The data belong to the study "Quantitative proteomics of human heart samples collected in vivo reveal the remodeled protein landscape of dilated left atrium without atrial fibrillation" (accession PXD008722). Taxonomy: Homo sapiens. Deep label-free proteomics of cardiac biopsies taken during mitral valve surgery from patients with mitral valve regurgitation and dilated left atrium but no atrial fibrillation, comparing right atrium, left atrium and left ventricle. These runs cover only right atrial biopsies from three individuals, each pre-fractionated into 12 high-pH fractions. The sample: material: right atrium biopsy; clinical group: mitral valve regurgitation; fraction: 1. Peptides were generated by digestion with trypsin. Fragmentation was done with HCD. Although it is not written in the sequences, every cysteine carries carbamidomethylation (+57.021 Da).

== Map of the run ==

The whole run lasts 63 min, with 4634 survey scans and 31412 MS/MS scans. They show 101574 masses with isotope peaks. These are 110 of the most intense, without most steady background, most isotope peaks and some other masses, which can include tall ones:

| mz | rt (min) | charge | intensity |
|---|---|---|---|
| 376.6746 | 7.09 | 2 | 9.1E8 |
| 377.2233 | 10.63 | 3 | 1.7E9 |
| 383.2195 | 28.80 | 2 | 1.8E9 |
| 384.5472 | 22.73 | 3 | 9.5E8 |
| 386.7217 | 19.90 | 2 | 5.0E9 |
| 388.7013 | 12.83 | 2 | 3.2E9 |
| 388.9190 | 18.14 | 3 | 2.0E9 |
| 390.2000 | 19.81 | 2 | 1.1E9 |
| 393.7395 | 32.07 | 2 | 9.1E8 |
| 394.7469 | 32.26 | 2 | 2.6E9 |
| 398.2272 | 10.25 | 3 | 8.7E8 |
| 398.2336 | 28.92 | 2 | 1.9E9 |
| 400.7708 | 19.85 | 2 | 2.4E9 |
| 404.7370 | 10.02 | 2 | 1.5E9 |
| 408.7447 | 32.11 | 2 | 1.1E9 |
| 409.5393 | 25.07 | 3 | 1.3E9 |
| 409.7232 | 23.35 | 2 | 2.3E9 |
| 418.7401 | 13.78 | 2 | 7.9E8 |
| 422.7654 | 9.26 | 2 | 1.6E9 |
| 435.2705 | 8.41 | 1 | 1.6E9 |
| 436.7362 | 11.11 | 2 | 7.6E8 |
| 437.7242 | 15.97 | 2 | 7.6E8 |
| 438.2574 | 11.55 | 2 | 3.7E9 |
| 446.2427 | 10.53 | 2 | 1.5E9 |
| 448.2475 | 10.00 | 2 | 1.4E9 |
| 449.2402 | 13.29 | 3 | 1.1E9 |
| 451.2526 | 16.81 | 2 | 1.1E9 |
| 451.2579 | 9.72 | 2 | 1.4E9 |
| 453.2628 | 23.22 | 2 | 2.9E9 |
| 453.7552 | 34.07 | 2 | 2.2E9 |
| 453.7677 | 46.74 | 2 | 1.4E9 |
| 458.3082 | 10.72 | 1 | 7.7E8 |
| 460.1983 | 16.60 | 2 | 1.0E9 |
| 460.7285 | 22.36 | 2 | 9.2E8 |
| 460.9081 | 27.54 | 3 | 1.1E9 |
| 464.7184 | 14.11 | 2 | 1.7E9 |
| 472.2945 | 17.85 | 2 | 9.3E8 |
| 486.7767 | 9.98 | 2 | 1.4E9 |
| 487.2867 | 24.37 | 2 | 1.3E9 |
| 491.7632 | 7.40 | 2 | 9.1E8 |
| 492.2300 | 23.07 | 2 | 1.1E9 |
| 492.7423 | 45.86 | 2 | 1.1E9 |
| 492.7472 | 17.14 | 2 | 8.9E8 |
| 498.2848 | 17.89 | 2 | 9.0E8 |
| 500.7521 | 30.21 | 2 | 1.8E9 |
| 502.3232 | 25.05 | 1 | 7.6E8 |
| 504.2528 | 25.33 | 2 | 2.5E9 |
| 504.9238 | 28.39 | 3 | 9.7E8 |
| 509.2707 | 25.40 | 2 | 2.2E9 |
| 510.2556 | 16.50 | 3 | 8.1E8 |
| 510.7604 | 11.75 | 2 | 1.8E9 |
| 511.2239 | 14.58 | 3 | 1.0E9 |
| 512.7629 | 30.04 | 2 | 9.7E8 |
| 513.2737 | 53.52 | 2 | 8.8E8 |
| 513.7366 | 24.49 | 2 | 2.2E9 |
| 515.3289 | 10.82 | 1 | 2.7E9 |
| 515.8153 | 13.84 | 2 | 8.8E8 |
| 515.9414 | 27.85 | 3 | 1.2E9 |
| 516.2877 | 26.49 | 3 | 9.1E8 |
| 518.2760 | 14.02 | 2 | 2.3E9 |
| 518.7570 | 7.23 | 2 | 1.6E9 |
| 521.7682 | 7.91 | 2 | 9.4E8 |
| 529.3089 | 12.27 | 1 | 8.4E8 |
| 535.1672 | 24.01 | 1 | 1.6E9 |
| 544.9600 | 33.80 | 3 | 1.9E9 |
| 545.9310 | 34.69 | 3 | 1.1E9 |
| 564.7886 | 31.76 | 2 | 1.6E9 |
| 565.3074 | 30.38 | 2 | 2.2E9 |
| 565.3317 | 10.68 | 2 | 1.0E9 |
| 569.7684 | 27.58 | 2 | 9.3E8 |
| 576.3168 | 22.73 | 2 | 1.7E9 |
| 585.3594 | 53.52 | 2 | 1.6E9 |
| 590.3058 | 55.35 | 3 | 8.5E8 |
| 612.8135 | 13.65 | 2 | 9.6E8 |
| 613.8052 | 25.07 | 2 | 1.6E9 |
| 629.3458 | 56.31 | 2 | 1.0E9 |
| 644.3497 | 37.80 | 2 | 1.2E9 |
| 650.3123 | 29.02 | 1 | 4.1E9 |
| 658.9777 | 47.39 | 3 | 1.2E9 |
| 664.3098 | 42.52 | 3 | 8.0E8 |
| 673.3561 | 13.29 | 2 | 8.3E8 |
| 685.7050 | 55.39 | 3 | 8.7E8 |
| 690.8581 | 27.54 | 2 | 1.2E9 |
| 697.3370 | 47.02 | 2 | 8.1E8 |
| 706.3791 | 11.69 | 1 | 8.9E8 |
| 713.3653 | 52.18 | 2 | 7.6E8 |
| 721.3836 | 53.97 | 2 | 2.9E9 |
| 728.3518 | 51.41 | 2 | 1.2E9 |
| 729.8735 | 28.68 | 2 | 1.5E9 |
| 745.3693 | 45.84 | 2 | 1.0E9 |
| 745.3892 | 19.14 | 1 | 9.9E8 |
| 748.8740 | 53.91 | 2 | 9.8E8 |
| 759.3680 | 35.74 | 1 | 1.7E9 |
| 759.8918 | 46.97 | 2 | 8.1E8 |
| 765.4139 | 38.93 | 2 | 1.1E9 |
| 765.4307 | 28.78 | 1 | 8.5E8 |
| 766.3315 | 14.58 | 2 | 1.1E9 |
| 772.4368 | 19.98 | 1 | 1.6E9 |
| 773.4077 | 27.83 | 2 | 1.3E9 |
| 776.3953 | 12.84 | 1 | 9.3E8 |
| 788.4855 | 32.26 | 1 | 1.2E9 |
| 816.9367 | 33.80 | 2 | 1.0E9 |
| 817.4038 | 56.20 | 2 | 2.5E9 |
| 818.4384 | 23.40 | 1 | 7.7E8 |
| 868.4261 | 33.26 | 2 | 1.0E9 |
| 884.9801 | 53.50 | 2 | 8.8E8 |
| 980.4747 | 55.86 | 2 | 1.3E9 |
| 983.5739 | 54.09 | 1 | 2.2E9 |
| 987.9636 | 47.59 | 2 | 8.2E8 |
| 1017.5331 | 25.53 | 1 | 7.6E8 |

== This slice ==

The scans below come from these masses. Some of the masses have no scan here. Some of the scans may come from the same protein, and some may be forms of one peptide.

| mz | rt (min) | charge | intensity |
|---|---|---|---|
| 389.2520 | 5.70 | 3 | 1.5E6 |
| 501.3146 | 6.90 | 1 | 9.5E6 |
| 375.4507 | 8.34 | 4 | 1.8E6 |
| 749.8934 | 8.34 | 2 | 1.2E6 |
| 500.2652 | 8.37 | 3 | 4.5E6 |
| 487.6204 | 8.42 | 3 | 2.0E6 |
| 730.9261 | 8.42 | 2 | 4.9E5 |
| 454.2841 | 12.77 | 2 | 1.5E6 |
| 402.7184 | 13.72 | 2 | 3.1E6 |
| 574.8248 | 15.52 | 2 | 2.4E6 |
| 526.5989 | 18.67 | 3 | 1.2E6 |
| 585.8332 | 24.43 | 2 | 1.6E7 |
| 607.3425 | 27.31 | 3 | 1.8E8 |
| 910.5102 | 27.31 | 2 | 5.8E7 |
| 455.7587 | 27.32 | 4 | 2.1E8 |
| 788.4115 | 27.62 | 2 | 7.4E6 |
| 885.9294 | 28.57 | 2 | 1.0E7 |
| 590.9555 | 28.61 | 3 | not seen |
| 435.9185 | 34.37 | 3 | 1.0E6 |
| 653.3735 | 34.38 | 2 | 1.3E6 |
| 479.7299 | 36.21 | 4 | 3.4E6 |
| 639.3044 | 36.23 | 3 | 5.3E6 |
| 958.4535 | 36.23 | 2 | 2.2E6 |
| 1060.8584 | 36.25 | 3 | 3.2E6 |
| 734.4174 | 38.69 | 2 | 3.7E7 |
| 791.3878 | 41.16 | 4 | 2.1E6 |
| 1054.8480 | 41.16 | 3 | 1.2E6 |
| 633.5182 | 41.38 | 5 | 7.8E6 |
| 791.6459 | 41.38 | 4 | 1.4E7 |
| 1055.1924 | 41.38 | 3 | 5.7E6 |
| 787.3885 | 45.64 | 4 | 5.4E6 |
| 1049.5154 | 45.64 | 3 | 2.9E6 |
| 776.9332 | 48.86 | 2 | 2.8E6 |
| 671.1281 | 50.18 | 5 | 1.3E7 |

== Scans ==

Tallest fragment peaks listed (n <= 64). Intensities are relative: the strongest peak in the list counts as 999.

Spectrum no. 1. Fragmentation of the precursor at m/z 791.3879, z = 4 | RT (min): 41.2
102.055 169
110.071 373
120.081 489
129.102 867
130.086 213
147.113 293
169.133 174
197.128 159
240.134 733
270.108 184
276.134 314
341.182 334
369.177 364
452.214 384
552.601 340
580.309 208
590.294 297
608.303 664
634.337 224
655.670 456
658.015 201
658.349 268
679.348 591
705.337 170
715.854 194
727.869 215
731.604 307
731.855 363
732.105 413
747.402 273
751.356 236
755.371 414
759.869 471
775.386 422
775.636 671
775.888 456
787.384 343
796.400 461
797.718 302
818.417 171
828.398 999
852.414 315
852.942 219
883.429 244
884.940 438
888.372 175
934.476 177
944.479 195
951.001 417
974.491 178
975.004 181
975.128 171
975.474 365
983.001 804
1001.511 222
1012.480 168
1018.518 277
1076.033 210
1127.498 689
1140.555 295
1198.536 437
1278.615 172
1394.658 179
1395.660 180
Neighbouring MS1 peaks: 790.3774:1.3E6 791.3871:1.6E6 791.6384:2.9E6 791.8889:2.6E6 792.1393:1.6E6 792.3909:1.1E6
Best hit: [Gln->pyro-Glu]-QKPDGVFQEDAPVIHQEM[Oxidation]IGGLRNNNEK
Probability: 0.99
From: Complement C3 (C3, P01024)
Ion assignments: 102.055 imm. E | 110.071 imm. H | 120.081 imm. F | 129.102 y1-H2O | 130.086 y1-NH3 | 147.113 y1 | 169.133 internal-PV-CO | 197.128 internal-PV | 240.134 b2 | 270.108 internal-PDG | 276.134 internal-FQ | 341.182 internal-KPD | 369.177 internal-PDGV | 452.214 b4 | 552.601 y14^3 | 580.309 a6 | 590.294 y15^3 | 608.303 b6 | 655.670 y17^3 | 679.348 y18^3 | 727.869 y13-CH4SO^2 | 731.604 y26^4 | 731.855 y26^4 M+1 | 732.105 y26^4 M+2 | 751.356 y13-NH3^2 | 755.371 b7 | 759.869 y13^2 | 775.386 prec-CH4SO^4 | 775.636 prec-CH4SO^4 M+1 | 775.888 prec-CH4SO^4 M+2 | 796.400 y14-CH4SO^2 | 828.398 y14^2 | 852.414 y22^3 | 852.942 y15-CH4SO^2 | 883.429 b8 | 884.940 y15^2 | 934.476 y16^2 | 951.001 y17-CH4SO^2 | 974.491 y17-NH3^2 | 975.128 y26^3 | 983.001 y17^2 | 1001.511 y9 | 1012.480 b9 | 1018.518 y18^2 | 1076.033 y19^2 | 1127.498 b10 | 1140.555 y20^2 | 1198.536 b11 | 1394.658 b13 | 1395.660 b13 M+1

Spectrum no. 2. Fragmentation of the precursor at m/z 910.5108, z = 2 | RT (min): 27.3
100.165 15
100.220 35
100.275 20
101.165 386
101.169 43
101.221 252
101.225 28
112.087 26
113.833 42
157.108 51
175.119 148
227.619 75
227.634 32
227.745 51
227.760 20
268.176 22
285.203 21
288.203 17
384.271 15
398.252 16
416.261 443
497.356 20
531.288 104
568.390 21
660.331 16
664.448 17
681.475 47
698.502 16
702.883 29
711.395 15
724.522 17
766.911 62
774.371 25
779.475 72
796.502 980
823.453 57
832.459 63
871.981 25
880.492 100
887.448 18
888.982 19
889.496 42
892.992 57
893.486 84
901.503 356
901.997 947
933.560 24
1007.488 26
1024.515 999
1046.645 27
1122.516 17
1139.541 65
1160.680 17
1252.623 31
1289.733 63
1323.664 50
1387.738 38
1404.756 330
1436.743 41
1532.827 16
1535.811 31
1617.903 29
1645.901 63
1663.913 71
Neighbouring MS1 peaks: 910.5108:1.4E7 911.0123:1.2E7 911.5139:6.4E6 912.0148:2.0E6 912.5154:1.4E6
Best hit: RKVLAIDHLNEDQLR
Probability: 0.99
From: Troponin T, cardiac muscle (TNNT2, P45379)
Ion assignments: 112.087 imm. R-NH3 | 157.108 y1-H2O | 175.119 y1 | 268.176 b2-NH3 | 285.203 b2 | 288.203 y2 | 384.271 b3 | 398.252 y3-H2O | 416.261 y3 | 497.356 b4 | 531.288 y4 | 568.390 b5 | 660.331 y5 | 664.448 b6-NH3 | 681.475 b6 | 702.883 b12^2 | 766.911 b13^2 | 774.371 y6 | 779.475 b7-NH3 | 796.502 b7 | 823.453 b14^2 | 832.459 y14^2 | 887.448 y7 | 901.503 prec-H2O^2 | 901.997 prec-NH3^2 | 933.560 b8 | 1007.488 y8-NH3 | 1024.515 y8 | 1046.645 b9 | 1122.516 y9-NH3 | 1139.541 y9 | 1160.680 b10 | 1252.623 y10 | 1289.733 b11 | 1323.664 y11 | 1387.738 b12-NH3 | 1404.756 b12 | 1436.743 y12 | 1532.827 b13 | 1535.811 y13 | 1617.903 a14 | 1645.901 b14 | 1663.913 y14

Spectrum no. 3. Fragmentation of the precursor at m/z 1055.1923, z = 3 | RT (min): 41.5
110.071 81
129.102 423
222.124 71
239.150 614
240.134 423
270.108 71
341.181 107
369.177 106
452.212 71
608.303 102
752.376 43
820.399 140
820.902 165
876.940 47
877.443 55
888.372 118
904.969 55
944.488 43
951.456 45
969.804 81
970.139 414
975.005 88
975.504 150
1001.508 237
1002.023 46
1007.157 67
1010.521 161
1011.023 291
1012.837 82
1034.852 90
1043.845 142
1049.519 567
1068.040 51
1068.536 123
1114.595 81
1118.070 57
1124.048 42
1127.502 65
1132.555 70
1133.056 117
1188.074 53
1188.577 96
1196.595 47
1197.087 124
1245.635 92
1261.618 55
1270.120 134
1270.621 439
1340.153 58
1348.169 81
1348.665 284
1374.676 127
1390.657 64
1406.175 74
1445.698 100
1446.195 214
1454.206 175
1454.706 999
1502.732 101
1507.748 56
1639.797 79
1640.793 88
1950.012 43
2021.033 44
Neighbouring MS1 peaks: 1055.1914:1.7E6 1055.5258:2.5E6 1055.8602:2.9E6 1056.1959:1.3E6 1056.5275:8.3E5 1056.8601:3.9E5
Best hit: QKPDGVFQEDAPVIHQEMIGGLRNNNEK
Probability: 0.99
From: Complement C3 (C3, P01024)
Ion assignments: 110.071 imm. H | 129.102 y1-H2O | 239.150 b2-H2O | 240.134 b2-NH3 | 270.108 internal-PDG | 341.181 internal-KPD | 369.177 internal-PDGV | 452.212 b4-NH3 | 608.303 b6-NH3 | 820.399 y14^2 | 820.902 y14^2 M+1 | 876.940 y15^2 | 877.443 y15^2 M+1 | 944.488 y8 | 951.456 b17-NH3^2 | 969.804 y26^3 | 975.005 y17^2 | 975.504 y17^2 M+1 | 1001.508 y9 | 1010.521 y18^2 | 1011.023 y18^2 M+1 | 1049.519 prec-NH3^3 | 1068.040 y19^2 | 1068.536 y19^2 M+1 | 1114.595 y10 | 1124.048 y20-NH3^2 | 1127.502 b10-NH3 | 1132.555 y20^2 | 1133.056 y20^2 M+1 | 1188.074 y21-NH3^2 | 1188.577 y21-NH3^2 M+1 | 1196.595 y21^2 | 1197.087 y21^2 M+1 | 1245.635 y11 | 1261.618 y22-NH3^2 | 1270.120 y22^2 | 1348.169 y24^2 | 1374.676 y12 | 1445.698 y26-NH3^2 | 1446.195 y26-NH3^2 M+1 | 1454.206 y26^2 | 1502.732 y13 | 1507.748 b14-NH3 | 1639.797 y14 | 1640.793 y14 M+1

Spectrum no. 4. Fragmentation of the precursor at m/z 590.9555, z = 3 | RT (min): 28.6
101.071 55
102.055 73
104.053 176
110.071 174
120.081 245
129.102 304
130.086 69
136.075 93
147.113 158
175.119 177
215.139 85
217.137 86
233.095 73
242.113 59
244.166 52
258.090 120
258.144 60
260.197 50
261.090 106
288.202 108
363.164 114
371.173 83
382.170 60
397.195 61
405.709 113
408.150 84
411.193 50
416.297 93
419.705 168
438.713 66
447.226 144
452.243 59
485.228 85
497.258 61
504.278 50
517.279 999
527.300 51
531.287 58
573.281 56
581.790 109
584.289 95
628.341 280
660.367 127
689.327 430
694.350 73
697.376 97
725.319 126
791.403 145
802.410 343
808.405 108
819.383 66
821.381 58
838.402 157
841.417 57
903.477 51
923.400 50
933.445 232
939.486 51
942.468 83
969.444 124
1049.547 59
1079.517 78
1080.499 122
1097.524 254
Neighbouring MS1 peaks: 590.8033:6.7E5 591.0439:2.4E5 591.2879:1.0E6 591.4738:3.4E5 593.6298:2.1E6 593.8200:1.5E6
Best hit: NSKHEELMLGDPCLK
Probability: 0.99
From: Bifunctional glutamate/proline--tRNA ligase (EPRS1, P07814)
Ion assignments: 102.055 imm. E | 104.053 imm. M | 110.071 imm. H | 129.102 y1-H2O | 130.086 y1-NH3 | 147.113 y1 | 258.090 internal-PC | 260.197 y2 | 363.164 b6^2 | 371.173 internal-PCL | 411.193 b7-NH3^2 | 419.705 b7^2 | 485.228 b8^2 | 517.279 y4 | 689.327 y6 | 725.319 b6 | 802.410 y7 | 821.381 b7-NH3 | 838.402 b7 | 933.445 y8 | 969.444 b8

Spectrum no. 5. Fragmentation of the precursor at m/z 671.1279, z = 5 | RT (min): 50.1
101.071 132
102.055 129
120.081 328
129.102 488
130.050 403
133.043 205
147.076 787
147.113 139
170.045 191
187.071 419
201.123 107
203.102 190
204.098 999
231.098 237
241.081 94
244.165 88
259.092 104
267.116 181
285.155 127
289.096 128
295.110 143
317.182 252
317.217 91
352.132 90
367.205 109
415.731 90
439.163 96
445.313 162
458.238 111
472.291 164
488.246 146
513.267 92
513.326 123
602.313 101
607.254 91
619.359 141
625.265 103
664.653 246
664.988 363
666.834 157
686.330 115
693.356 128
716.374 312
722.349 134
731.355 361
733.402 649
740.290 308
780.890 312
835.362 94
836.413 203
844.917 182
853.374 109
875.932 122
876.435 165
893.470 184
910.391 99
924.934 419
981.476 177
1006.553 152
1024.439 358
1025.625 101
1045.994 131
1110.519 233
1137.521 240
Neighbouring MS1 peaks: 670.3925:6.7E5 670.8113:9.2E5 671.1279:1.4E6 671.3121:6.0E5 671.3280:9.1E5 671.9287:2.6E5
Best hit: no peptide assigned
Several fragments fit a peptide of similar m/z: M[Oxidation]FGSSVDLGNLGQ (2+), giving 147.076 y1 | 204.098 y2 | 295.110 b2 | 317.182 y3 | 352.132 b3 | 439.163 b4 | 488.246 y5 | 625.265 b6 | 740.290 b7 | 853.374 b8 | 910.391 b9 | 1024.439 b10 | 1137.521 b11

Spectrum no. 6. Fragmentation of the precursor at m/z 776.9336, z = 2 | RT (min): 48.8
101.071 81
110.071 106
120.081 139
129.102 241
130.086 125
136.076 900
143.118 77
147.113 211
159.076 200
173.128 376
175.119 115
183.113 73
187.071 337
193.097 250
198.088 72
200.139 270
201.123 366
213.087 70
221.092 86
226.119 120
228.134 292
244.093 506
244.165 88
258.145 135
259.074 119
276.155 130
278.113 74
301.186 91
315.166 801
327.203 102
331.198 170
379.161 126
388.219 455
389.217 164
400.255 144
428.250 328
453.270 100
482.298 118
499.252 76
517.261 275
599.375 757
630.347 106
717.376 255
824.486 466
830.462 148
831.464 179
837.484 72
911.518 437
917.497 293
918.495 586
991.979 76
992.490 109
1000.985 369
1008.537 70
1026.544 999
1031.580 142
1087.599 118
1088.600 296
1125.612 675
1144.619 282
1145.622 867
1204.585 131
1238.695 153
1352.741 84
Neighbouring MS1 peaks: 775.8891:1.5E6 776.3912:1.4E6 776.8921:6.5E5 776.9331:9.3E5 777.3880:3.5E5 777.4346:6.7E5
Best hit: SLNLVDSPQPLLEK
Probability: 0.99
From: Phosphorylase b kinase regulatory subunit alpha, liver isoform (PHKA2, P46019)
Ion assignments: 101.071 imm. Q | 129.102 y1-H2O | 130.086 y1-NH3 | 147.113 y1 | 173.128 a2 | 183.113 b2-H2O | 201.123 b2 | 258.145 y2-H2O | 276.155 y2 | 315.166 b3 | 327.203 internal-NLV | 400.255 a4 | 428.250 b4 | 453.270 internal-PLLE | 599.375 y5 | 824.486 y7 | 911.518 y8 | 1008.537 y9-H2O | 1026.544 y9 | 1125.612 y10 | 1238.695 y11 | 1352.741 y12
Probably co-isolated: DAGYGGLSLSIEGPSK (2+), giving 187.071 b2 | 244.093 b3 | 331.198 y3 | 388.219 y4 | 517.261 y5 | 630.347 y6 | 717.376 y7 | 830.462 y8 | 917.497 y9 | 1087.599 y11 | 1144.619 y12

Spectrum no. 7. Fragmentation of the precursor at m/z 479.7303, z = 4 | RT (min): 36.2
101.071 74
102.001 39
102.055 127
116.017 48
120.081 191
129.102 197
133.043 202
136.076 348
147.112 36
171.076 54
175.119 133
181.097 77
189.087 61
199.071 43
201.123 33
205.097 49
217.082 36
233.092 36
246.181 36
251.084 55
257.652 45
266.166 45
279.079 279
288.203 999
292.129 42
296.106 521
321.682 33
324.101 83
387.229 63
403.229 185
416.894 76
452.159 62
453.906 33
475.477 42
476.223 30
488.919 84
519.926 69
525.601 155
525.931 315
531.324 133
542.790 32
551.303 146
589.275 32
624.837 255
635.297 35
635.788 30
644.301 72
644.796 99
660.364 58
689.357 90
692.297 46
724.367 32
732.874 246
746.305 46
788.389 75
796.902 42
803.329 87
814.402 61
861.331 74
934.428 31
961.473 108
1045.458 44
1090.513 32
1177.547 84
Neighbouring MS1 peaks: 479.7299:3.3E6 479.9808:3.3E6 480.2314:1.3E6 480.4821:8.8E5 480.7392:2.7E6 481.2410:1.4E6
Best hit: CYQSEFGRDLEKDIR
Probability: 0.99
From: Annexin A7 (ANXA7, P20073)
Ion assignments: 101.071 imm. Q | 102.055 imm. E | 120.081 imm. F | 133.043 a1 | 136.076 imm. Y | 175.119 y1 | 189.087 internal-SE-CO | 199.071 internal-SE-H2O | 205.097 internal-FG | 217.082 internal-SE | 257.652 y4-NH3^2 | 266.166 y4^2 | 288.203 y2 | 292.129 internal-YQ | 296.106 a2 | 321.682 y5-H2O^2 | 324.101 b2 | 387.229 y6^2 | 403.229 y3 | 416.894 y10^3 | 452.159 b3 | 475.477 prec-NH3^4 | 476.223 internal-FGRD | 488.919 y12^3 | 531.324 y4 | 542.790 y9-NH3^2 | 551.303 y9^2 | 624.837 y10^2 | 660.364 y5 | 689.357 y11^2 | 724.367 y12-NH3^2 | 732.874 y12^2 | 788.389 y13-NH3^2 | 796.902 y13^2

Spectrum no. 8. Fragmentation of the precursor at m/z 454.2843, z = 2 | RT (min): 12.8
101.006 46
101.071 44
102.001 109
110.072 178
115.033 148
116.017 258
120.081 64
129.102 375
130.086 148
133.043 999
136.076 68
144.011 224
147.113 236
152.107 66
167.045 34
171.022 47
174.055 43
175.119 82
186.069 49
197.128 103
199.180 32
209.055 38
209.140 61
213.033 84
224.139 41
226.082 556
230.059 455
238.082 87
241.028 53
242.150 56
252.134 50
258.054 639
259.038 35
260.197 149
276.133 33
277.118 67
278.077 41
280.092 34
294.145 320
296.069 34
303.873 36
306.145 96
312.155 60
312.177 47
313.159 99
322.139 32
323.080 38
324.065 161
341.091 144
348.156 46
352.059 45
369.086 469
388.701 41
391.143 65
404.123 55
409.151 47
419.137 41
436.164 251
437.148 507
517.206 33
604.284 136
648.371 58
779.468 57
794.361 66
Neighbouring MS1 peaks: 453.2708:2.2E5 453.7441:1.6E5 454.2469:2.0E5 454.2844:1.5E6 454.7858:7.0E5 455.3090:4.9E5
Best hit: KYKLDIK
Probability: 0.80
From: Heat shock 70 kDa protein 4 (HSPA4, P34932), if the peptide is right
Ion assignments: 129.102 y1-H2O | 130.086 y1-NH3 | 136.076 imm. Y | 147.113 y1 | 260.197 y2 | 648.371 b5 | 779.468 y6

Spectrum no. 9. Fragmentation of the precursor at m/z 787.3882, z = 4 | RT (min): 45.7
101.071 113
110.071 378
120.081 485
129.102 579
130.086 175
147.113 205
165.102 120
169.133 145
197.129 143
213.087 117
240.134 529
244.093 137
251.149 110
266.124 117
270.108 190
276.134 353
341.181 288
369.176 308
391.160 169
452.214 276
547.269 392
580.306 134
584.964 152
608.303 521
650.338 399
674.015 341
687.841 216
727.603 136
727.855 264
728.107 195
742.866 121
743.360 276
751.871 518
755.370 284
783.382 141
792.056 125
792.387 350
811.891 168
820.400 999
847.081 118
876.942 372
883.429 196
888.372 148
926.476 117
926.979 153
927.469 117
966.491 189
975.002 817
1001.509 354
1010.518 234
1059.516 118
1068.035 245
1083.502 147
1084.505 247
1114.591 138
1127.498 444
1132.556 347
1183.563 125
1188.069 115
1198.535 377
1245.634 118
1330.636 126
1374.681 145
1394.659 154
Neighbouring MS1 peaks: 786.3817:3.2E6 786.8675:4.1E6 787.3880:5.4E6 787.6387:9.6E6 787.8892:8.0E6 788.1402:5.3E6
Relative to scan 1, the neutral mass is about 16.00 Da lighter. The peaks in common include that scan's b6, b7, b8, b10, b11, b13, y1 and y9. Moved by the same mass, divided by the ion's charge: scan 1's y13^2 to 751.871, y14^2 to 820.400, y14^3 to 547.269, y15^2 to 876.942, y15^3 to 584.964.
Best hit: [Gln->pyro-Glu]-QKPDGVFQEDAPVIHQEMIGGLRNNNEK
Probability: 0.99
From: Complement C3 (C3, P01024)
Ion assignments: 101.071 imm. Q | 110.071 imm. H | 120.081 imm. F | 129.102 y1-H2O | 130.086 y1-NH3 | 147.113 y1 | 169.133 internal-PV-CO | 197.129 internal-PV | 213.087 internal-PD | 240.134 b2 | 244.093 internal-NE | 251.149 internal-IH | 266.124 internal-HQ | 270.108 internal-PDG | 276.134 internal-FQ | 341.181 internal-KPD | 369.176 internal-PDGV | 452.214 b4 | 547.269 y14^3 | 580.306 a6 | 584.964 y15^3 | 608.303 b6 | 650.338 y17^3 | 674.015 y18^3 | 687.841 y12^2 | 727.603 y26^4 | 727.855 y26^4 M+1 | 728.107 y26^4 M+2 | 742.866 y13-H2O^2 | 743.360 y13-NH3^2 | 751.871 y13^2 | 755.370 b7 | 811.891 y14-NH3^2 | 820.400 y14^2 | 847.081 y22^3 | 876.942 y15^2 | 883.429 b8 | 926.476 y16^2 | 926.979 y16^2 M+1 | 927.469 y8-NH3 | 966.491 y17-NH3^2 | 975.002 y17^2 | 1001.509 y9 | 1010.518 y18^2 | 1059.516 y19-NH3^2 | 1068.035 y19^2 | 1114.591 y10 | 1127.498 b10 | 1132.556 y20^2 | 1188.069 y21-NH3^2 | 1198.535 b11 | 1245.634 y11 | 1374.681 y12 | 1394.659 b13

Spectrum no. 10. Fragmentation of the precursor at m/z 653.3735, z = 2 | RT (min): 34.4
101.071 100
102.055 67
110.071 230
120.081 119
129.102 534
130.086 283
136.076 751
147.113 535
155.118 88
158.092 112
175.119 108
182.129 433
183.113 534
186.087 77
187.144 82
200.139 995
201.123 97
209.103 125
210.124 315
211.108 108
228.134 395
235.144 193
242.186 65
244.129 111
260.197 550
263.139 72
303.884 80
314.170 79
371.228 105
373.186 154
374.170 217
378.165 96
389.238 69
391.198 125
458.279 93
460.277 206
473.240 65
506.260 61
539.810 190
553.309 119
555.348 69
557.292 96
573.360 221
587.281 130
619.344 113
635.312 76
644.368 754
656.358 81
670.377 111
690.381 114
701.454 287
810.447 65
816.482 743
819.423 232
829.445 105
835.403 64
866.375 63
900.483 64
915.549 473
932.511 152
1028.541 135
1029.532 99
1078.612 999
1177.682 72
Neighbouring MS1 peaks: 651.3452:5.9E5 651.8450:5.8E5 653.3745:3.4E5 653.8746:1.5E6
Best hit: QVYVDKLAELK
Probability: 0.99
From: Heat shock 70 kDa protein 4 (HSPA4, P34932)
Ion assignments: 101.071 a1 | 102.055 imm. E | 129.102 y1-H2O | 130.086 y1-NH3 | 136.076 imm. Y | 147.113 y1 | 200.139 a2 | 210.124 b2-H2O | 211.108 b2-NH3 | 228.134 b2 | 235.144 internal-VY-CO | 242.186 y2-H2O | 244.129 internal-DK | 260.197 y2 | 263.139 internal-VY | 314.170 internal-LAE | 371.228 y3-H2O | 373.186 b3-H2O | 374.170 b3-NH3 | 378.165 internal-YVD | 389.238 y3 | 391.198 b3 | 458.279 y8^2 | 460.277 y4 | 473.240 b4-NH3 | 506.260 internal-YVDK | 539.810 y9^2 | 555.348 y5-H2O | 573.360 y5 | 587.281 b5-H2O | 644.368 prec-H2O^2 | 701.454 y6 | 816.482 y7 | 829.445 b7-NH3 | 900.483 b8-NH3 | 915.549 y8 | 1028.541 b9-H2O | 1029.532 b9-NH3 | 1078.612 y9 | 1177.682 y10

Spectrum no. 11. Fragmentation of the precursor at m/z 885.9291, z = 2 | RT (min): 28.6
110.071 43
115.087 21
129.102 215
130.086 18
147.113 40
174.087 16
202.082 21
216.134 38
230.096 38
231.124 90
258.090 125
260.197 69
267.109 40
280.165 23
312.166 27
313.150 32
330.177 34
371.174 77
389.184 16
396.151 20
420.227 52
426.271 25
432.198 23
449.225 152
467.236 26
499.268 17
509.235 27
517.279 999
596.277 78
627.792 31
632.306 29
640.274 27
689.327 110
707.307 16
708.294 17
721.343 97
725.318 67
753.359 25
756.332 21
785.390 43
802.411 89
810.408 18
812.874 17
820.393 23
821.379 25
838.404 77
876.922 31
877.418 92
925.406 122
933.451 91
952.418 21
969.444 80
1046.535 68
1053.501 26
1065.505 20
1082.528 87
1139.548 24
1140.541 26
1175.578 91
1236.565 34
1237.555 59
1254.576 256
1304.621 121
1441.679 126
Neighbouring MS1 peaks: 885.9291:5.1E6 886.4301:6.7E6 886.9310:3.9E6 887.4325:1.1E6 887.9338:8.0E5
The same neutral mass as scan 4, in a different charge state and at about the same time. Shared peaks include that scan's b7, b8, y1, y2, y4, y6, y7 and y8.
Best hit: NSKHEELMLGDPCLK
Probability: 0.99
From: Bifunctional glutamate/proline--tRNA ligase (EPRS1, P07814)
Ion assignments: 110.071 imm. H | 129.102 y1-H2O | 130.086 y1-NH3 | 147.113 y1 | 174.087 a2 | 202.082 b2 | 216.134 internal-SK | 230.096 internal-PC-CO | 258.090 internal-PC | 260.197 y2 | 267.109 internal-HE | 312.166 b3-H2O | 313.150 b3-NH3 | 330.177 b3 | 371.174 internal-PCL | 396.151 internal-HEE | 420.227 y3 | 449.225 b4-H2O | 467.236 b4 | 499.268 y4-H2O | 509.235 internal-HEEL | 517.279 y4 | 596.277 b5 | 627.792 b11^2 | 632.306 y5 | 689.327 y6 | 707.307 b6-H2O | 708.294 b6-NH3 | 721.343 y12^2 | 725.318 b6 | 756.332 b13^2 | 785.390 y13^2 | 802.411 y7 | 810.408 a7 | 812.874 b14^2 | 820.393 b7-H2O | 821.379 b7-NH3 | 838.404 b7 | 876.922 prec-H2O^2 | 877.418 prec-NH3^2 | 933.451 y8 | 952.418 b8-NH3 | 969.444 b8 | 1046.535 y9 | 1065.505 b9-NH3 | 1082.528 b9 | 1139.548 b10 | 1175.578 y10 | 1236.565 b11-H2O | 1237.555 b11-NH3 | 1254.576 b11 | 1304.621 y11 | 1441.679 y12

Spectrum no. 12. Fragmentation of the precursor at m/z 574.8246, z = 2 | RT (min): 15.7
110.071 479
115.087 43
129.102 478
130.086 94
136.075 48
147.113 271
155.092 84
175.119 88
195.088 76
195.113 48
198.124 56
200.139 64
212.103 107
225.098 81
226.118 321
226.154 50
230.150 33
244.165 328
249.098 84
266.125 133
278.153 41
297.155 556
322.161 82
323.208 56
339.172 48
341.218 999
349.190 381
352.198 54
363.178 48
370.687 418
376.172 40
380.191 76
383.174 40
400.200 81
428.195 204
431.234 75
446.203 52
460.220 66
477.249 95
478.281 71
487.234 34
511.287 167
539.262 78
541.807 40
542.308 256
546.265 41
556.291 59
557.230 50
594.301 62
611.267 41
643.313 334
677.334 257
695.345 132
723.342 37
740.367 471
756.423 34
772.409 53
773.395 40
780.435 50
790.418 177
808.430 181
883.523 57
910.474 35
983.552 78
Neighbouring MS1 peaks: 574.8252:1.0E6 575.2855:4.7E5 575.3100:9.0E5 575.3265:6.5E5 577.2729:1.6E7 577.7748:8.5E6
Best hit: HQQTVTIPPK
Probability: 0.99
From: Complement C3 (C3, P01024)
Ion assignments: 110.071 imm. H | 129.102 y1-H2O | 130.086 y1-NH3 | 147.113 y1 | 226.154 y2-H2O | 244.165 y2 | 249.098 b2-NH3 | 266.125 b2 | 323.208 y3-H2O | 339.172 b6-H2O^2 | 341.218 y3 | 376.172 b3-H2O | 594.301 b5 | 677.334 b6-H2O | 695.345 b6 | 780.435 a7 | 790.418 b7-H2O | 808.430 b7 | 883.523 y8
Probably co-isolated: AKIQDKEGIPPDQQR (3+), giving 175.119 y1 | 200.139 b2 | 431.234 y3 | 546.265 y4 | 643.313 y5 | 740.367 y6 | 910.474 y8 | 983.552 b9

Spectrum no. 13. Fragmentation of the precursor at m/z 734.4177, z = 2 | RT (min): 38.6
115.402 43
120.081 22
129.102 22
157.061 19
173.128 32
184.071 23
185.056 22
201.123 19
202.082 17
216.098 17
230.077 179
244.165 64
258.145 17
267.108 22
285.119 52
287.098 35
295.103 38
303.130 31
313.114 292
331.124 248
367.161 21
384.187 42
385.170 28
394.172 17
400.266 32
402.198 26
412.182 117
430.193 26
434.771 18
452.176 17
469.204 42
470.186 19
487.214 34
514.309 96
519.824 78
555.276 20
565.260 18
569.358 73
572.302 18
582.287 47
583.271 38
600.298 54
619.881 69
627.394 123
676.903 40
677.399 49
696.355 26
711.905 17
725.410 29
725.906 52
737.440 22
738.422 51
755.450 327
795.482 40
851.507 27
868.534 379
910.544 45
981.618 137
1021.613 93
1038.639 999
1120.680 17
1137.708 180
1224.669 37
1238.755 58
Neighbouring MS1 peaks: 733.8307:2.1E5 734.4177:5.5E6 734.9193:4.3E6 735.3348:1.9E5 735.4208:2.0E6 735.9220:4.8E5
Best hit: N[Deamidated]NTVGLIQLNRPK
Probability: 0.65
Runners-up: NN[Deamidated]TVGLIQLNRPK - 0.35
From: Enoyl-CoA hydratase, mitochondrial (ECHS1, P30084)
Ion assignments, taking the likeliest candidate: 129.102 y1-H2O | 173.128 internal-TV-CO | 201.123 internal-TV | 202.082 a2 | 216.098 internal-NT | 230.077 b2 | 244.165 y2 | 258.145 internal-TVG | 303.130 a3 | 313.114 b3-H2O | 331.124 b3 | 400.266 y3 | 402.198 a4 | 412.182 b4-H2O | 430.193 b4 | 434.771 y7^2 | 469.204 b5-H2O | 470.186 b5-NH3 | 487.214 b5 | 514.309 y4 | 519.824 y9^2 | 569.358 y10^2 | 572.302 a6 | 582.287 b6-H2O | 583.271 b6-NH3 | 600.298 b6 | 619.881 y11^2 | 627.394 y5 | 676.903 y12^2 | 677.399 y12^2 M+1 | 696.355 b7-NH3 | 725.410 prec-H2O^2 | 725.906 prec-NH3^2 | 738.422 y6-NH3 | 755.450 y6 | 851.507 y7-NH3 | 868.534 y7 | 981.618 y8 | 1021.613 y9-NH3 | 1038.639 y9 | 1120.680 y10-NH3 | 1137.708 y10 | 1224.669 b11 | 1238.755 y11

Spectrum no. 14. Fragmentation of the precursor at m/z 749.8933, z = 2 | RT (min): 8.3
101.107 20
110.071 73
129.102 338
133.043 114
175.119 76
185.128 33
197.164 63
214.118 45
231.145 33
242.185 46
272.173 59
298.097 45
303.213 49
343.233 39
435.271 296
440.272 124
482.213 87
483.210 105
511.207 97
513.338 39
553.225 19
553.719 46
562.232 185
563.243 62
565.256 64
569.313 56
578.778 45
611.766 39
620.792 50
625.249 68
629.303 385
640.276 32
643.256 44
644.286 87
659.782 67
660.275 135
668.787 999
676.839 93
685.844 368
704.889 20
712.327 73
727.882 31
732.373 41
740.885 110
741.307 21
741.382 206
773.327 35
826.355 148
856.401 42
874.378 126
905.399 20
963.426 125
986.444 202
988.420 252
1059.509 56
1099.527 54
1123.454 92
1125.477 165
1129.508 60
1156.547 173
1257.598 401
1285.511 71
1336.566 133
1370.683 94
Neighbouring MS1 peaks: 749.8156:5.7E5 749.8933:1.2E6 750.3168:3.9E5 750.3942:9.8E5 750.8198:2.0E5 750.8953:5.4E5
Best hit: KITGLCQEEHRK
Probability: 0.99
From: Large ribosomal subunit protein mL66 (MRPS18A, Q9NVS2)
Ion assignments: 101.107 a1 | 110.071 imm. H | 129.102 y1-H2O | 133.043 imm. C(cam) | 242.185 b2 | 303.213 y2 | 343.233 b3 | 440.272 y3 | 513.338 b5 | 569.313 y4 | 578.778 y9^2 | 620.792 y10-NH3^2 | 629.303 y10^2 | 676.839 b11^2 | 685.844 y11^2 | 740.885 prec-H2O^2 | 741.382 prec-NH3^2 | 986.444 y7 | 1059.509 b9 | 1099.527 y8 | 1156.547 y9 | 1257.598 y10 | 1370.683 y11

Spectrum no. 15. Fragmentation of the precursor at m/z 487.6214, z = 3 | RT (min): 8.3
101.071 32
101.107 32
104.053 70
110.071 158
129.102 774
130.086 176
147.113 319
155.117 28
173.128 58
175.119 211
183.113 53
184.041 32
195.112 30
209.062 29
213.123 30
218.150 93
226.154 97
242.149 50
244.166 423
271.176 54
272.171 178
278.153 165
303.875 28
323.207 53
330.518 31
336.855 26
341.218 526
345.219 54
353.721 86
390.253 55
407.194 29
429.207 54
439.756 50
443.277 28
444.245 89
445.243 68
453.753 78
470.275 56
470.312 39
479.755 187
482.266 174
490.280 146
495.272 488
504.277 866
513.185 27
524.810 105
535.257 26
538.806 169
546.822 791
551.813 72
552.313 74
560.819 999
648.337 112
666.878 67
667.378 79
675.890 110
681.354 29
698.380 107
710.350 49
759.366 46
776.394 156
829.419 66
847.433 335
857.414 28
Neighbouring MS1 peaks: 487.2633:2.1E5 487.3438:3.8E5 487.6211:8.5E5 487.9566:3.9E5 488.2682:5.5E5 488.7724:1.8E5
Relative to scan 12, this peptide measures about 312.21 Da heavier. Recurring here: scan 12's y1, y2 and y3.
Best hit: RRHQQTVTIPPK
Probability: 0.90
From: Complement C3 (C3, P01024)
Ion assignments: 101.071 imm. Q | 101.107 imm. K | 110.071 imm. H | 129.102 y1-H2O | 130.086 y1-NH3 | 147.113 y1 | 195.112 internal-PP | 226.154 y2-H2O | 244.166 y2 | 323.207 y3-H2O | 341.218 y3 | 445.243 b7-NH3^2 | 453.753 b7^2 | 495.272 b8-H2O^2 | 504.277 b8^2 | 551.813 b9-H2O^2 | 552.313 b9-H2O^2 M+1 | 560.819 b9^2
Probably co-isolated: KAQIQEMK (2+), giving 278.153 y2 | 407.194 y3 | 535.257 y4 | 648.337 y5 | 698.380 b6 | 776.394 y6 | 829.419 b7 | 847.433 y7

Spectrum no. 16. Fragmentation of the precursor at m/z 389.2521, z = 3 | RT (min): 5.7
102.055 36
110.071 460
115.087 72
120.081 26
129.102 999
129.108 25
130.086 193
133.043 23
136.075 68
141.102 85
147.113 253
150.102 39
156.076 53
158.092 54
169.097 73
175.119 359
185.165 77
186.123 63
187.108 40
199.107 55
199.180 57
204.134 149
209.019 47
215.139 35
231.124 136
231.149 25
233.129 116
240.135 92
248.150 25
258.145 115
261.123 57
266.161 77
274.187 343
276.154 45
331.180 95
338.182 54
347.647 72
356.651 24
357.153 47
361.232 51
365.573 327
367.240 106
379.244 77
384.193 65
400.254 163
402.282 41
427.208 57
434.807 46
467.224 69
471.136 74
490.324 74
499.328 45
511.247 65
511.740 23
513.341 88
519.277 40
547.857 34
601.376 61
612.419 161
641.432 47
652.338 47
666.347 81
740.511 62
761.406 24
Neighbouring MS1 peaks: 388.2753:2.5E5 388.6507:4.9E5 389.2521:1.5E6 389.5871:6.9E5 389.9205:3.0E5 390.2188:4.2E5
Best hit: APEKKPLVKR
Probability: 0.99
From: Catenin alpha-1 (CTNNA1, P35221) (or a close relative)
Ion assignments: 102.055 imm. E | 141.102 a2 | 158.092 y1-NH3 | 169.097 b2 | 175.119 y1 | 365.573 y9^3 | 402.282 y3 | 434.807 y7^2 | 490.324 y8-H2O^2 | 499.328 y8^2 | 547.857 y9^2 | 612.419 y5 | 740.511 y6

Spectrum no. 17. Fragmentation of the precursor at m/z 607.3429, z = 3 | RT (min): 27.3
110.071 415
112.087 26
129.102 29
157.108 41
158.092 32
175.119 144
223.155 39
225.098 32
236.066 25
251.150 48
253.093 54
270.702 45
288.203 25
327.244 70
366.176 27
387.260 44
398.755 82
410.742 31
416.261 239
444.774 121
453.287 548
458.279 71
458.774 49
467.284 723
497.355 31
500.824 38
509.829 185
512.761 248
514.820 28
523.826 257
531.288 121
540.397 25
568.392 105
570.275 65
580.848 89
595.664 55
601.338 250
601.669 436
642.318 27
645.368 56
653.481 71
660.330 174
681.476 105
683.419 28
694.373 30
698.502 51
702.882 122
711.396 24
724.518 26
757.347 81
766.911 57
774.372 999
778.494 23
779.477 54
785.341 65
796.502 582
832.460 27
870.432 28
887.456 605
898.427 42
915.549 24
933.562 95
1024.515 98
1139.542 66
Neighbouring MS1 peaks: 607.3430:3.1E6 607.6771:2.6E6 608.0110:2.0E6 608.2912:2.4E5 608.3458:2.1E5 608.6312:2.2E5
The same neutral mass as scan 2, in a different charge state and at about the same time. Shared peaks include scan 2's y3, y4, y5, y6, y7, y8, y9 and y14^2.
Best hit: RKVLAIDHLNEDQLR
Probability: 0.99
From: Troponin T, cardiac muscle (TNNT2, P45379)
Ion assignments: 110.071 imm. H | 112.087 imm. R-NH3 | 157.108 y1-H2O | 158.092 y1-NH3 | 175.119 y1 | 223.155 internal-HL-CO | 225.098 internal-DH-CO | 251.150 internal-HL | 253.093 internal-DH | 288.203 y2 | 366.176 internal-IDH | 398.755 b7^2 | 416.261 y3 | 458.279 b8-H2O^2 | 458.774 b8-NH3^2 | 467.284 b8^2 | 497.355 b4 | 512.761 y8^2 | 514.820 b9-H2O^2 | 523.826 b9^2 | 531.288 y4 | 540.397 a5 | 568.392 b5 | 570.275 y9^2 | 580.848 b10^2 | 601.338 prec-H2O^3 | 601.669 prec-NH3^3 | 642.318 y5-H2O | 645.368 b11^2 | 653.481 a6 | 660.330 y5 | 681.476 b6 | 694.373 b12-NH3^2 | 702.882 b12^2 | 757.347 y6-NH3 | 766.911 b13^2 | 774.372 y6 | 778.494 b7-H2O | 779.477 b7-NH3 | 796.502 b7 | 832.460 y14^2 | 870.432 y7-NH3 | 887.456 y7 | 915.549 b8-H2O | 933.562 b8 | 1024.515 y8 | 1139.542 y9

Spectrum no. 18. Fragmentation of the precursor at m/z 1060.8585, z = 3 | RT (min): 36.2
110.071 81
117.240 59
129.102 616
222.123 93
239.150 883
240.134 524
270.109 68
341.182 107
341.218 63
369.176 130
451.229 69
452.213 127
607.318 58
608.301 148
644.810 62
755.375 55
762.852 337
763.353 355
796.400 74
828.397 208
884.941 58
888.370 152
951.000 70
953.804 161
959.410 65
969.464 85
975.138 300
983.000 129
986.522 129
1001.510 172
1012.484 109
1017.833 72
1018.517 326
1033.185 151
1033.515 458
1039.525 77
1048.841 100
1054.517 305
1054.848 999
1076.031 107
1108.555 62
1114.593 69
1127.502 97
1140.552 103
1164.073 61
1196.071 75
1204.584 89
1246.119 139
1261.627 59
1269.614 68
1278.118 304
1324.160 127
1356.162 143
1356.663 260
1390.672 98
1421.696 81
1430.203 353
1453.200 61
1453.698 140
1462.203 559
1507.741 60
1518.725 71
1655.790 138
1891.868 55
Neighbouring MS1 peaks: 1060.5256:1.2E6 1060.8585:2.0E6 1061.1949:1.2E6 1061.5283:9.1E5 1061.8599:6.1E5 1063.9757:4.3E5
Best hit: QKPDGVFQEDAPVIHQEM[Oxidation]IGGLRNNNEK as its M+1 isotope
Probability: 0.99
From: Complement C3 (C3, P01024)
Ion assignments: 110.071 imm. H | 129.102 y1-H2O | 239.150 b2-H2O | 240.134 b2-NH3 | 270.109 internal-PDG | 341.182 internal-KPD | 341.218 internal-IGGL | 369.176 internal-PDGV | 451.229 b4-H2O | 452.213 b4-NH3 | 607.318 b6-H2O | 608.301 b6-NH3 | 755.375 b7-NH3 | 796.400 y14-CH4SO^2 | 828.397 y14^2 | 884.941 y15^2 | 951.000 y17-CH4SO^2 | 975.138 y26^3 | 983.000 y17^2 | 986.522 y18-CH4SO^2 | 1001.510 y9 | 1017.833 y27^3 | 1018.517 y18^2 | 1054.517 prec-H2O^3 | 1054.848 prec-NH3^3 | 1076.031 y19^2 | 1108.555 y20-CH4SO^2 | 1114.593 y10 | 1127.502 b10-NH3 | 1140.552 y20^2 | 1196.071 y21-NH3^2 | 1204.584 y21^2 | 1246.119 y22-CH4SO^2 | 1261.627 y11 | 1269.614 y22-NH3^2 | 1278.118 y22^2 | 1324.160 y24-CH4SO^2 | 1356.162 y24^2 | 1356.663 y24^2 M+1 | 1390.672 y12 | 1430.203 y26-CH4SO^2 | 1453.200 y26-H2O^2 | 1453.698 y26-NH3^2 | 1462.203 y26^2 | 1507.741 b14-NH3 | 1518.725 y13 | 1655.790 y14

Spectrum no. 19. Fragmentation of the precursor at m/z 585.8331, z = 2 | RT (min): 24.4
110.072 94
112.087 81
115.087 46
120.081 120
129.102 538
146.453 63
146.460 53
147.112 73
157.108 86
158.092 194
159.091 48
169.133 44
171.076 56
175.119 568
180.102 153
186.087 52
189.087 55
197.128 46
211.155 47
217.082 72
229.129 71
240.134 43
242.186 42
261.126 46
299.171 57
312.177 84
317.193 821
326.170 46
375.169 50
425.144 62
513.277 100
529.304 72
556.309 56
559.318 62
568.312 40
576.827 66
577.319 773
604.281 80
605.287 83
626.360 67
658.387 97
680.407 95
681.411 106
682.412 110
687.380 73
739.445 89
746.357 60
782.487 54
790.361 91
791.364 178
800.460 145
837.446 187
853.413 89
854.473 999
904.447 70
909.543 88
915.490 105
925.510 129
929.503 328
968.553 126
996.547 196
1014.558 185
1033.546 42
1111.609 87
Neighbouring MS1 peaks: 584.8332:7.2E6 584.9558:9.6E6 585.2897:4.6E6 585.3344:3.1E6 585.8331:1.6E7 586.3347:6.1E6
Best hit: RVQELLDAAR
Probability: 0.99
From: E3 ubiquitin-protein ligase LRSAM1 (LRSAM1, Q6UWE0)
Ion assignments: 112.087 imm. R-NH3 | 157.108 y1-H2O | 158.092 y1-NH3 | 175.119 y1 | 229.129 y2-NH3 | 317.193 y3 | 513.277 b4 | 576.827 prec-H2O^2 | 577.319 prec-NH3^2 | 626.360 b5 | 658.387 y6 | 739.445 b6 | 837.446 b7-NH3 | 854.473 b7 | 915.490 y8 | 925.510 b8 | 968.553 a9 | 996.547 b9 | 1014.558 y9

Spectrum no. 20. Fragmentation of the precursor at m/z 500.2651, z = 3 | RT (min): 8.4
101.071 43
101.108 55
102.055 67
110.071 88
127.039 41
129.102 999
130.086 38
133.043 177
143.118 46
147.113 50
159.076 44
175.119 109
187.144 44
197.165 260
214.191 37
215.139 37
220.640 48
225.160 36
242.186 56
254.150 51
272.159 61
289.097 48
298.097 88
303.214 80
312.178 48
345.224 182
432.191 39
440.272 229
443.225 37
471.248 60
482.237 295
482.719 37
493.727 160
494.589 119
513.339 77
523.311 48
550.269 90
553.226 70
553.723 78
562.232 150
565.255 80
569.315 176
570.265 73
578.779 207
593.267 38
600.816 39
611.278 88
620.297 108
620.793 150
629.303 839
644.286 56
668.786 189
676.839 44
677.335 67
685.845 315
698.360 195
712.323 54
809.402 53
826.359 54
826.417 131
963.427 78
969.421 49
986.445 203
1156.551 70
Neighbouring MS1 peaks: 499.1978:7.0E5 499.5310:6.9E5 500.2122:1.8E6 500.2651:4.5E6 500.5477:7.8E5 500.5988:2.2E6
Same neutral mass as scan 14, in a different charge state and at about the same time. Shared peaks include that scan's y2, y3, y4, y7, y9, y9^2, y10^2 and y11^2.
Best hit: KITGLCQEEHRK
Probability: 0.99
From: Large ribosomal subunit protein mL66 (MRPS18A, Q9NVS2)
Ion assignments: 101.071 imm. Q | 101.108 a1 | 102.055 imm. E | 110.071 imm. H | 129.102 y1-H2O | 130.086 y1-NH3 | 133.043 imm. C(cam) | 147.113 y1 | 159.076 internal-TG | 187.144 internal-IT-CO | 214.191 a2 | 215.139 internal-IT | 220.640 y3^2 | 225.160 b2-NH3 | 242.186 b2 | 254.150 internal-ITG-H2O | 272.159 internal-ITG | 289.097 internal-CQ | 303.214 y2 | 432.191 internal-TGLC | 440.272 y3 | 493.727 y7^2 | 494.589 prec-NH3^3 | 513.339 b5 | 550.269 y8^2 | 569.315 y4 | 570.265 y9-NH3^2 | 578.779 y9^2 | 620.297 y10-H2O^2 | 620.793 y10-NH3^2 | 629.303 y10^2 | 676.839 b11^2 | 677.335 y11-NH3^2 | 685.845 y11^2 | 698.360 y5 | 826.417 y6 | 969.421 y7-NH3 | 986.445 y7 | 1156.551 y9

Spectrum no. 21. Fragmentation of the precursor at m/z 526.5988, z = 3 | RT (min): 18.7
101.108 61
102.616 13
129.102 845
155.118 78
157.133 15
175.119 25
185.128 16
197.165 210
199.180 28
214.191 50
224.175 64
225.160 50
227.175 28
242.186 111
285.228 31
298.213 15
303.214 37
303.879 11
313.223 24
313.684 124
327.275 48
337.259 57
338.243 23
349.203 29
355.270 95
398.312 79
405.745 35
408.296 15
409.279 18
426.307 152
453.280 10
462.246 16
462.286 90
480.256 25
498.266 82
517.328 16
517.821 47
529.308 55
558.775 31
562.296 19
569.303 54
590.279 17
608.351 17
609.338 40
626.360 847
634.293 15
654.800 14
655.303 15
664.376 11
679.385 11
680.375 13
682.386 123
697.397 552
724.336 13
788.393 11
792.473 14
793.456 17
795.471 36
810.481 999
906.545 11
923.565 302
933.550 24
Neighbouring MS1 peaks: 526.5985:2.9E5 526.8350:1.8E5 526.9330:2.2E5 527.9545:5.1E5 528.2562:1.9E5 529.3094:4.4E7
Best hit: IREYPERGDTWR
Probability: 0.90
From: YLP motif-containing protein 1 (YLPM1, P49750)
Ion assignments: 175.119 y1 | 462.246 y3 | 558.775 b9^2 | 562.296 b4 | 590.279 y9^2 | 634.293 y5 | 654.800 y10^2 | 655.303 y10^2 M+1 | 724.336 y11-NH3^2 | 788.393 b6

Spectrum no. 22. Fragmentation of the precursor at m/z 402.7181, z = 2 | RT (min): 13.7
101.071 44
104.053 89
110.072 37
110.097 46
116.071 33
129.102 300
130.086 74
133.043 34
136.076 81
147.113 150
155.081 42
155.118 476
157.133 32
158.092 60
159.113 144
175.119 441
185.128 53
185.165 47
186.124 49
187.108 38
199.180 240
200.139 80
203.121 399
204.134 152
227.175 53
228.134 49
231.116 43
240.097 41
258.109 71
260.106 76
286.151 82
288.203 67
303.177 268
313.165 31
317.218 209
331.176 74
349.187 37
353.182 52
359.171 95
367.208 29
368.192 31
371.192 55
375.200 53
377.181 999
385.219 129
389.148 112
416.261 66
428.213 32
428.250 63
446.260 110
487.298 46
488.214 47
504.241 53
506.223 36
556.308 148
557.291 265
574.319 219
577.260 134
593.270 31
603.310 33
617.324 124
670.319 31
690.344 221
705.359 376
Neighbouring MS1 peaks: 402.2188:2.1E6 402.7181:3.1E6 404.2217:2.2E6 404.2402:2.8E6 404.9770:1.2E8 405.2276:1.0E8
Best hit: VMQELGK
Probability: 0.99
From: Ferry endosomal RAB5 effector complex subunit 3 (FERRY3, Q9NQ89)
Ion assignments: 101.071 imm. Q | 104.053 imm. M | 129.102 y1-H2O | 130.086 y1-NH3 | 147.113 y1 | 186.124 y2-H2O | 187.108 y2-NH3 | 203.121 a2 | 204.134 y2 | 231.116 b2 | 317.218 y3 | 331.176 a3 | 353.182 y6^2 | 359.171 b3 | 371.192 internal-QEL | 389.148 internal-MQE | 428.213 internal-QELG | 428.250 y4-H2O | 446.260 y4 | 488.214 b4 | 556.308 y5-H2O | 557.291 y5-NH3 | 574.319 y5 | 705.359 y6

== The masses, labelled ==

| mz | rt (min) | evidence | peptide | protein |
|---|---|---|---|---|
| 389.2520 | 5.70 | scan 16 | APEKKPLVKR | CTNNA1 (or a close relative) |
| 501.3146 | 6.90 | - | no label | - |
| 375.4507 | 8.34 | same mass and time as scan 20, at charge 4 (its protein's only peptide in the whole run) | KITGLCQEEHRK | MRPS18A (rests on one peptide) |
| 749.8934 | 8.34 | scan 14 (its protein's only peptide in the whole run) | KITGLCQEEHRK | MRPS18A (rests on one peptide) |
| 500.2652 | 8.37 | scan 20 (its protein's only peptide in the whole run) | KITGLCQEEHRK | MRPS18A (rests on one peptide) |
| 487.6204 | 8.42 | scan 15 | RRHQQTVTIPPK | C3 |
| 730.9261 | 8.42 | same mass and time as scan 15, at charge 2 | RRHQQTVTIPPK | C3 |
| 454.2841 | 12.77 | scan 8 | KYKLDIK (uncertain) | HSPA4, if the peptide is right |
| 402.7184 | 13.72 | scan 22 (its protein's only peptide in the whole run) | VMQELGK | FERRY3 (rests on one peptide) |
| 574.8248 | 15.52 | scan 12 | HQQTVTIPPK | C3 |
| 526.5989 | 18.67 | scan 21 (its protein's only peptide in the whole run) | IREYPERGDTWR | YLPM1 (rests on one peptide) |
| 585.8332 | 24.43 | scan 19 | RVQELLDAAR | LRSAM1 |
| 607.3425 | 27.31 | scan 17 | RKVLAIDHLNEDQLR | TNNT2 |
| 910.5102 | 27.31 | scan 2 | RKVLAIDHLNEDQLR | TNNT2 |
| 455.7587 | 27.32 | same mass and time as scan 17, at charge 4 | RKVLAIDHLNEDQLR | TNNT2 |
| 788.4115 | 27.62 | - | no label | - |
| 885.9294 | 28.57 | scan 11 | NSKHEELMLGDPCLK | EPRS1 |
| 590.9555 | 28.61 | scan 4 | NSKHEELMLGDPCLK | EPRS1 |
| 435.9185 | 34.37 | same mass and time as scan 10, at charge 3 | QVYVDKLAELK | HSPA4 |
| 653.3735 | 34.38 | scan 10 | QVYVDKLAELK | HSPA4 |
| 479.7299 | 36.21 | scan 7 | CYQSEFGRDLEKDIR | ANXA7 |
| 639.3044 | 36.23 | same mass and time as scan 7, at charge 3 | CYQSEFGRDLEKDIR | ANXA7 |
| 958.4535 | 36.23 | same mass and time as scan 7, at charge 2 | CYQSEFGRDLEKDIR | ANXA7 |
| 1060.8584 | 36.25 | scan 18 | QKPDGVFQEDAPVIHQEM[Oxidation]IGGLRNNNEK as its M+1 isotope | C3 |
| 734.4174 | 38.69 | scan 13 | N[Deamidated]NTVGLIQLNRPK (site uncertain) | ECHS1 |
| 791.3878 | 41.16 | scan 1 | [Gln->pyro-Glu]-QKPDGVFQEDAPVIHQEM[Oxidation]IGGLRNNNEK | C3 |
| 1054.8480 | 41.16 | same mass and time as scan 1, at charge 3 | [Gln->pyro-Glu]-QKPDGVFQEDAPVIHQEM[Oxidation]IGGLRNNNEK | C3 |
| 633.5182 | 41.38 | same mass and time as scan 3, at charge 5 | QKPDGVFQEDAPVIHQEMIGGLRNNNEK | C3 |
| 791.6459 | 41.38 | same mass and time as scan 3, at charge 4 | QKPDGVFQEDAPVIHQEMIGGLRNNNEK | C3 |
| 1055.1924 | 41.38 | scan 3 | QKPDGVFQEDAPVIHQEMIGGLRNNNEK | C3 |
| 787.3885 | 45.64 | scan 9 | [Gln->pyro-Glu]-QKPDGVFQEDAPVIHQEMIGGLRNNNEK | C3 |
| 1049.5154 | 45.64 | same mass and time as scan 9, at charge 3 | [Gln->pyro-Glu]-QKPDGVFQEDAPVIHQEMIGGLRNNNEK | C3 |
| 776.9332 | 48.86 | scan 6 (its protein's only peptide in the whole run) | SLNLVDSPQPLLEK | PHKA2 (rests on one peptide) |
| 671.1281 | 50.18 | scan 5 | no label | - |

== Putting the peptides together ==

- Scans 1, 3, 9, 12, 15 and 18: 3 peptides of Complement C3 (C3, P01024). These scans cover residues 880-891 and 1112-1139 of its 1663 residues.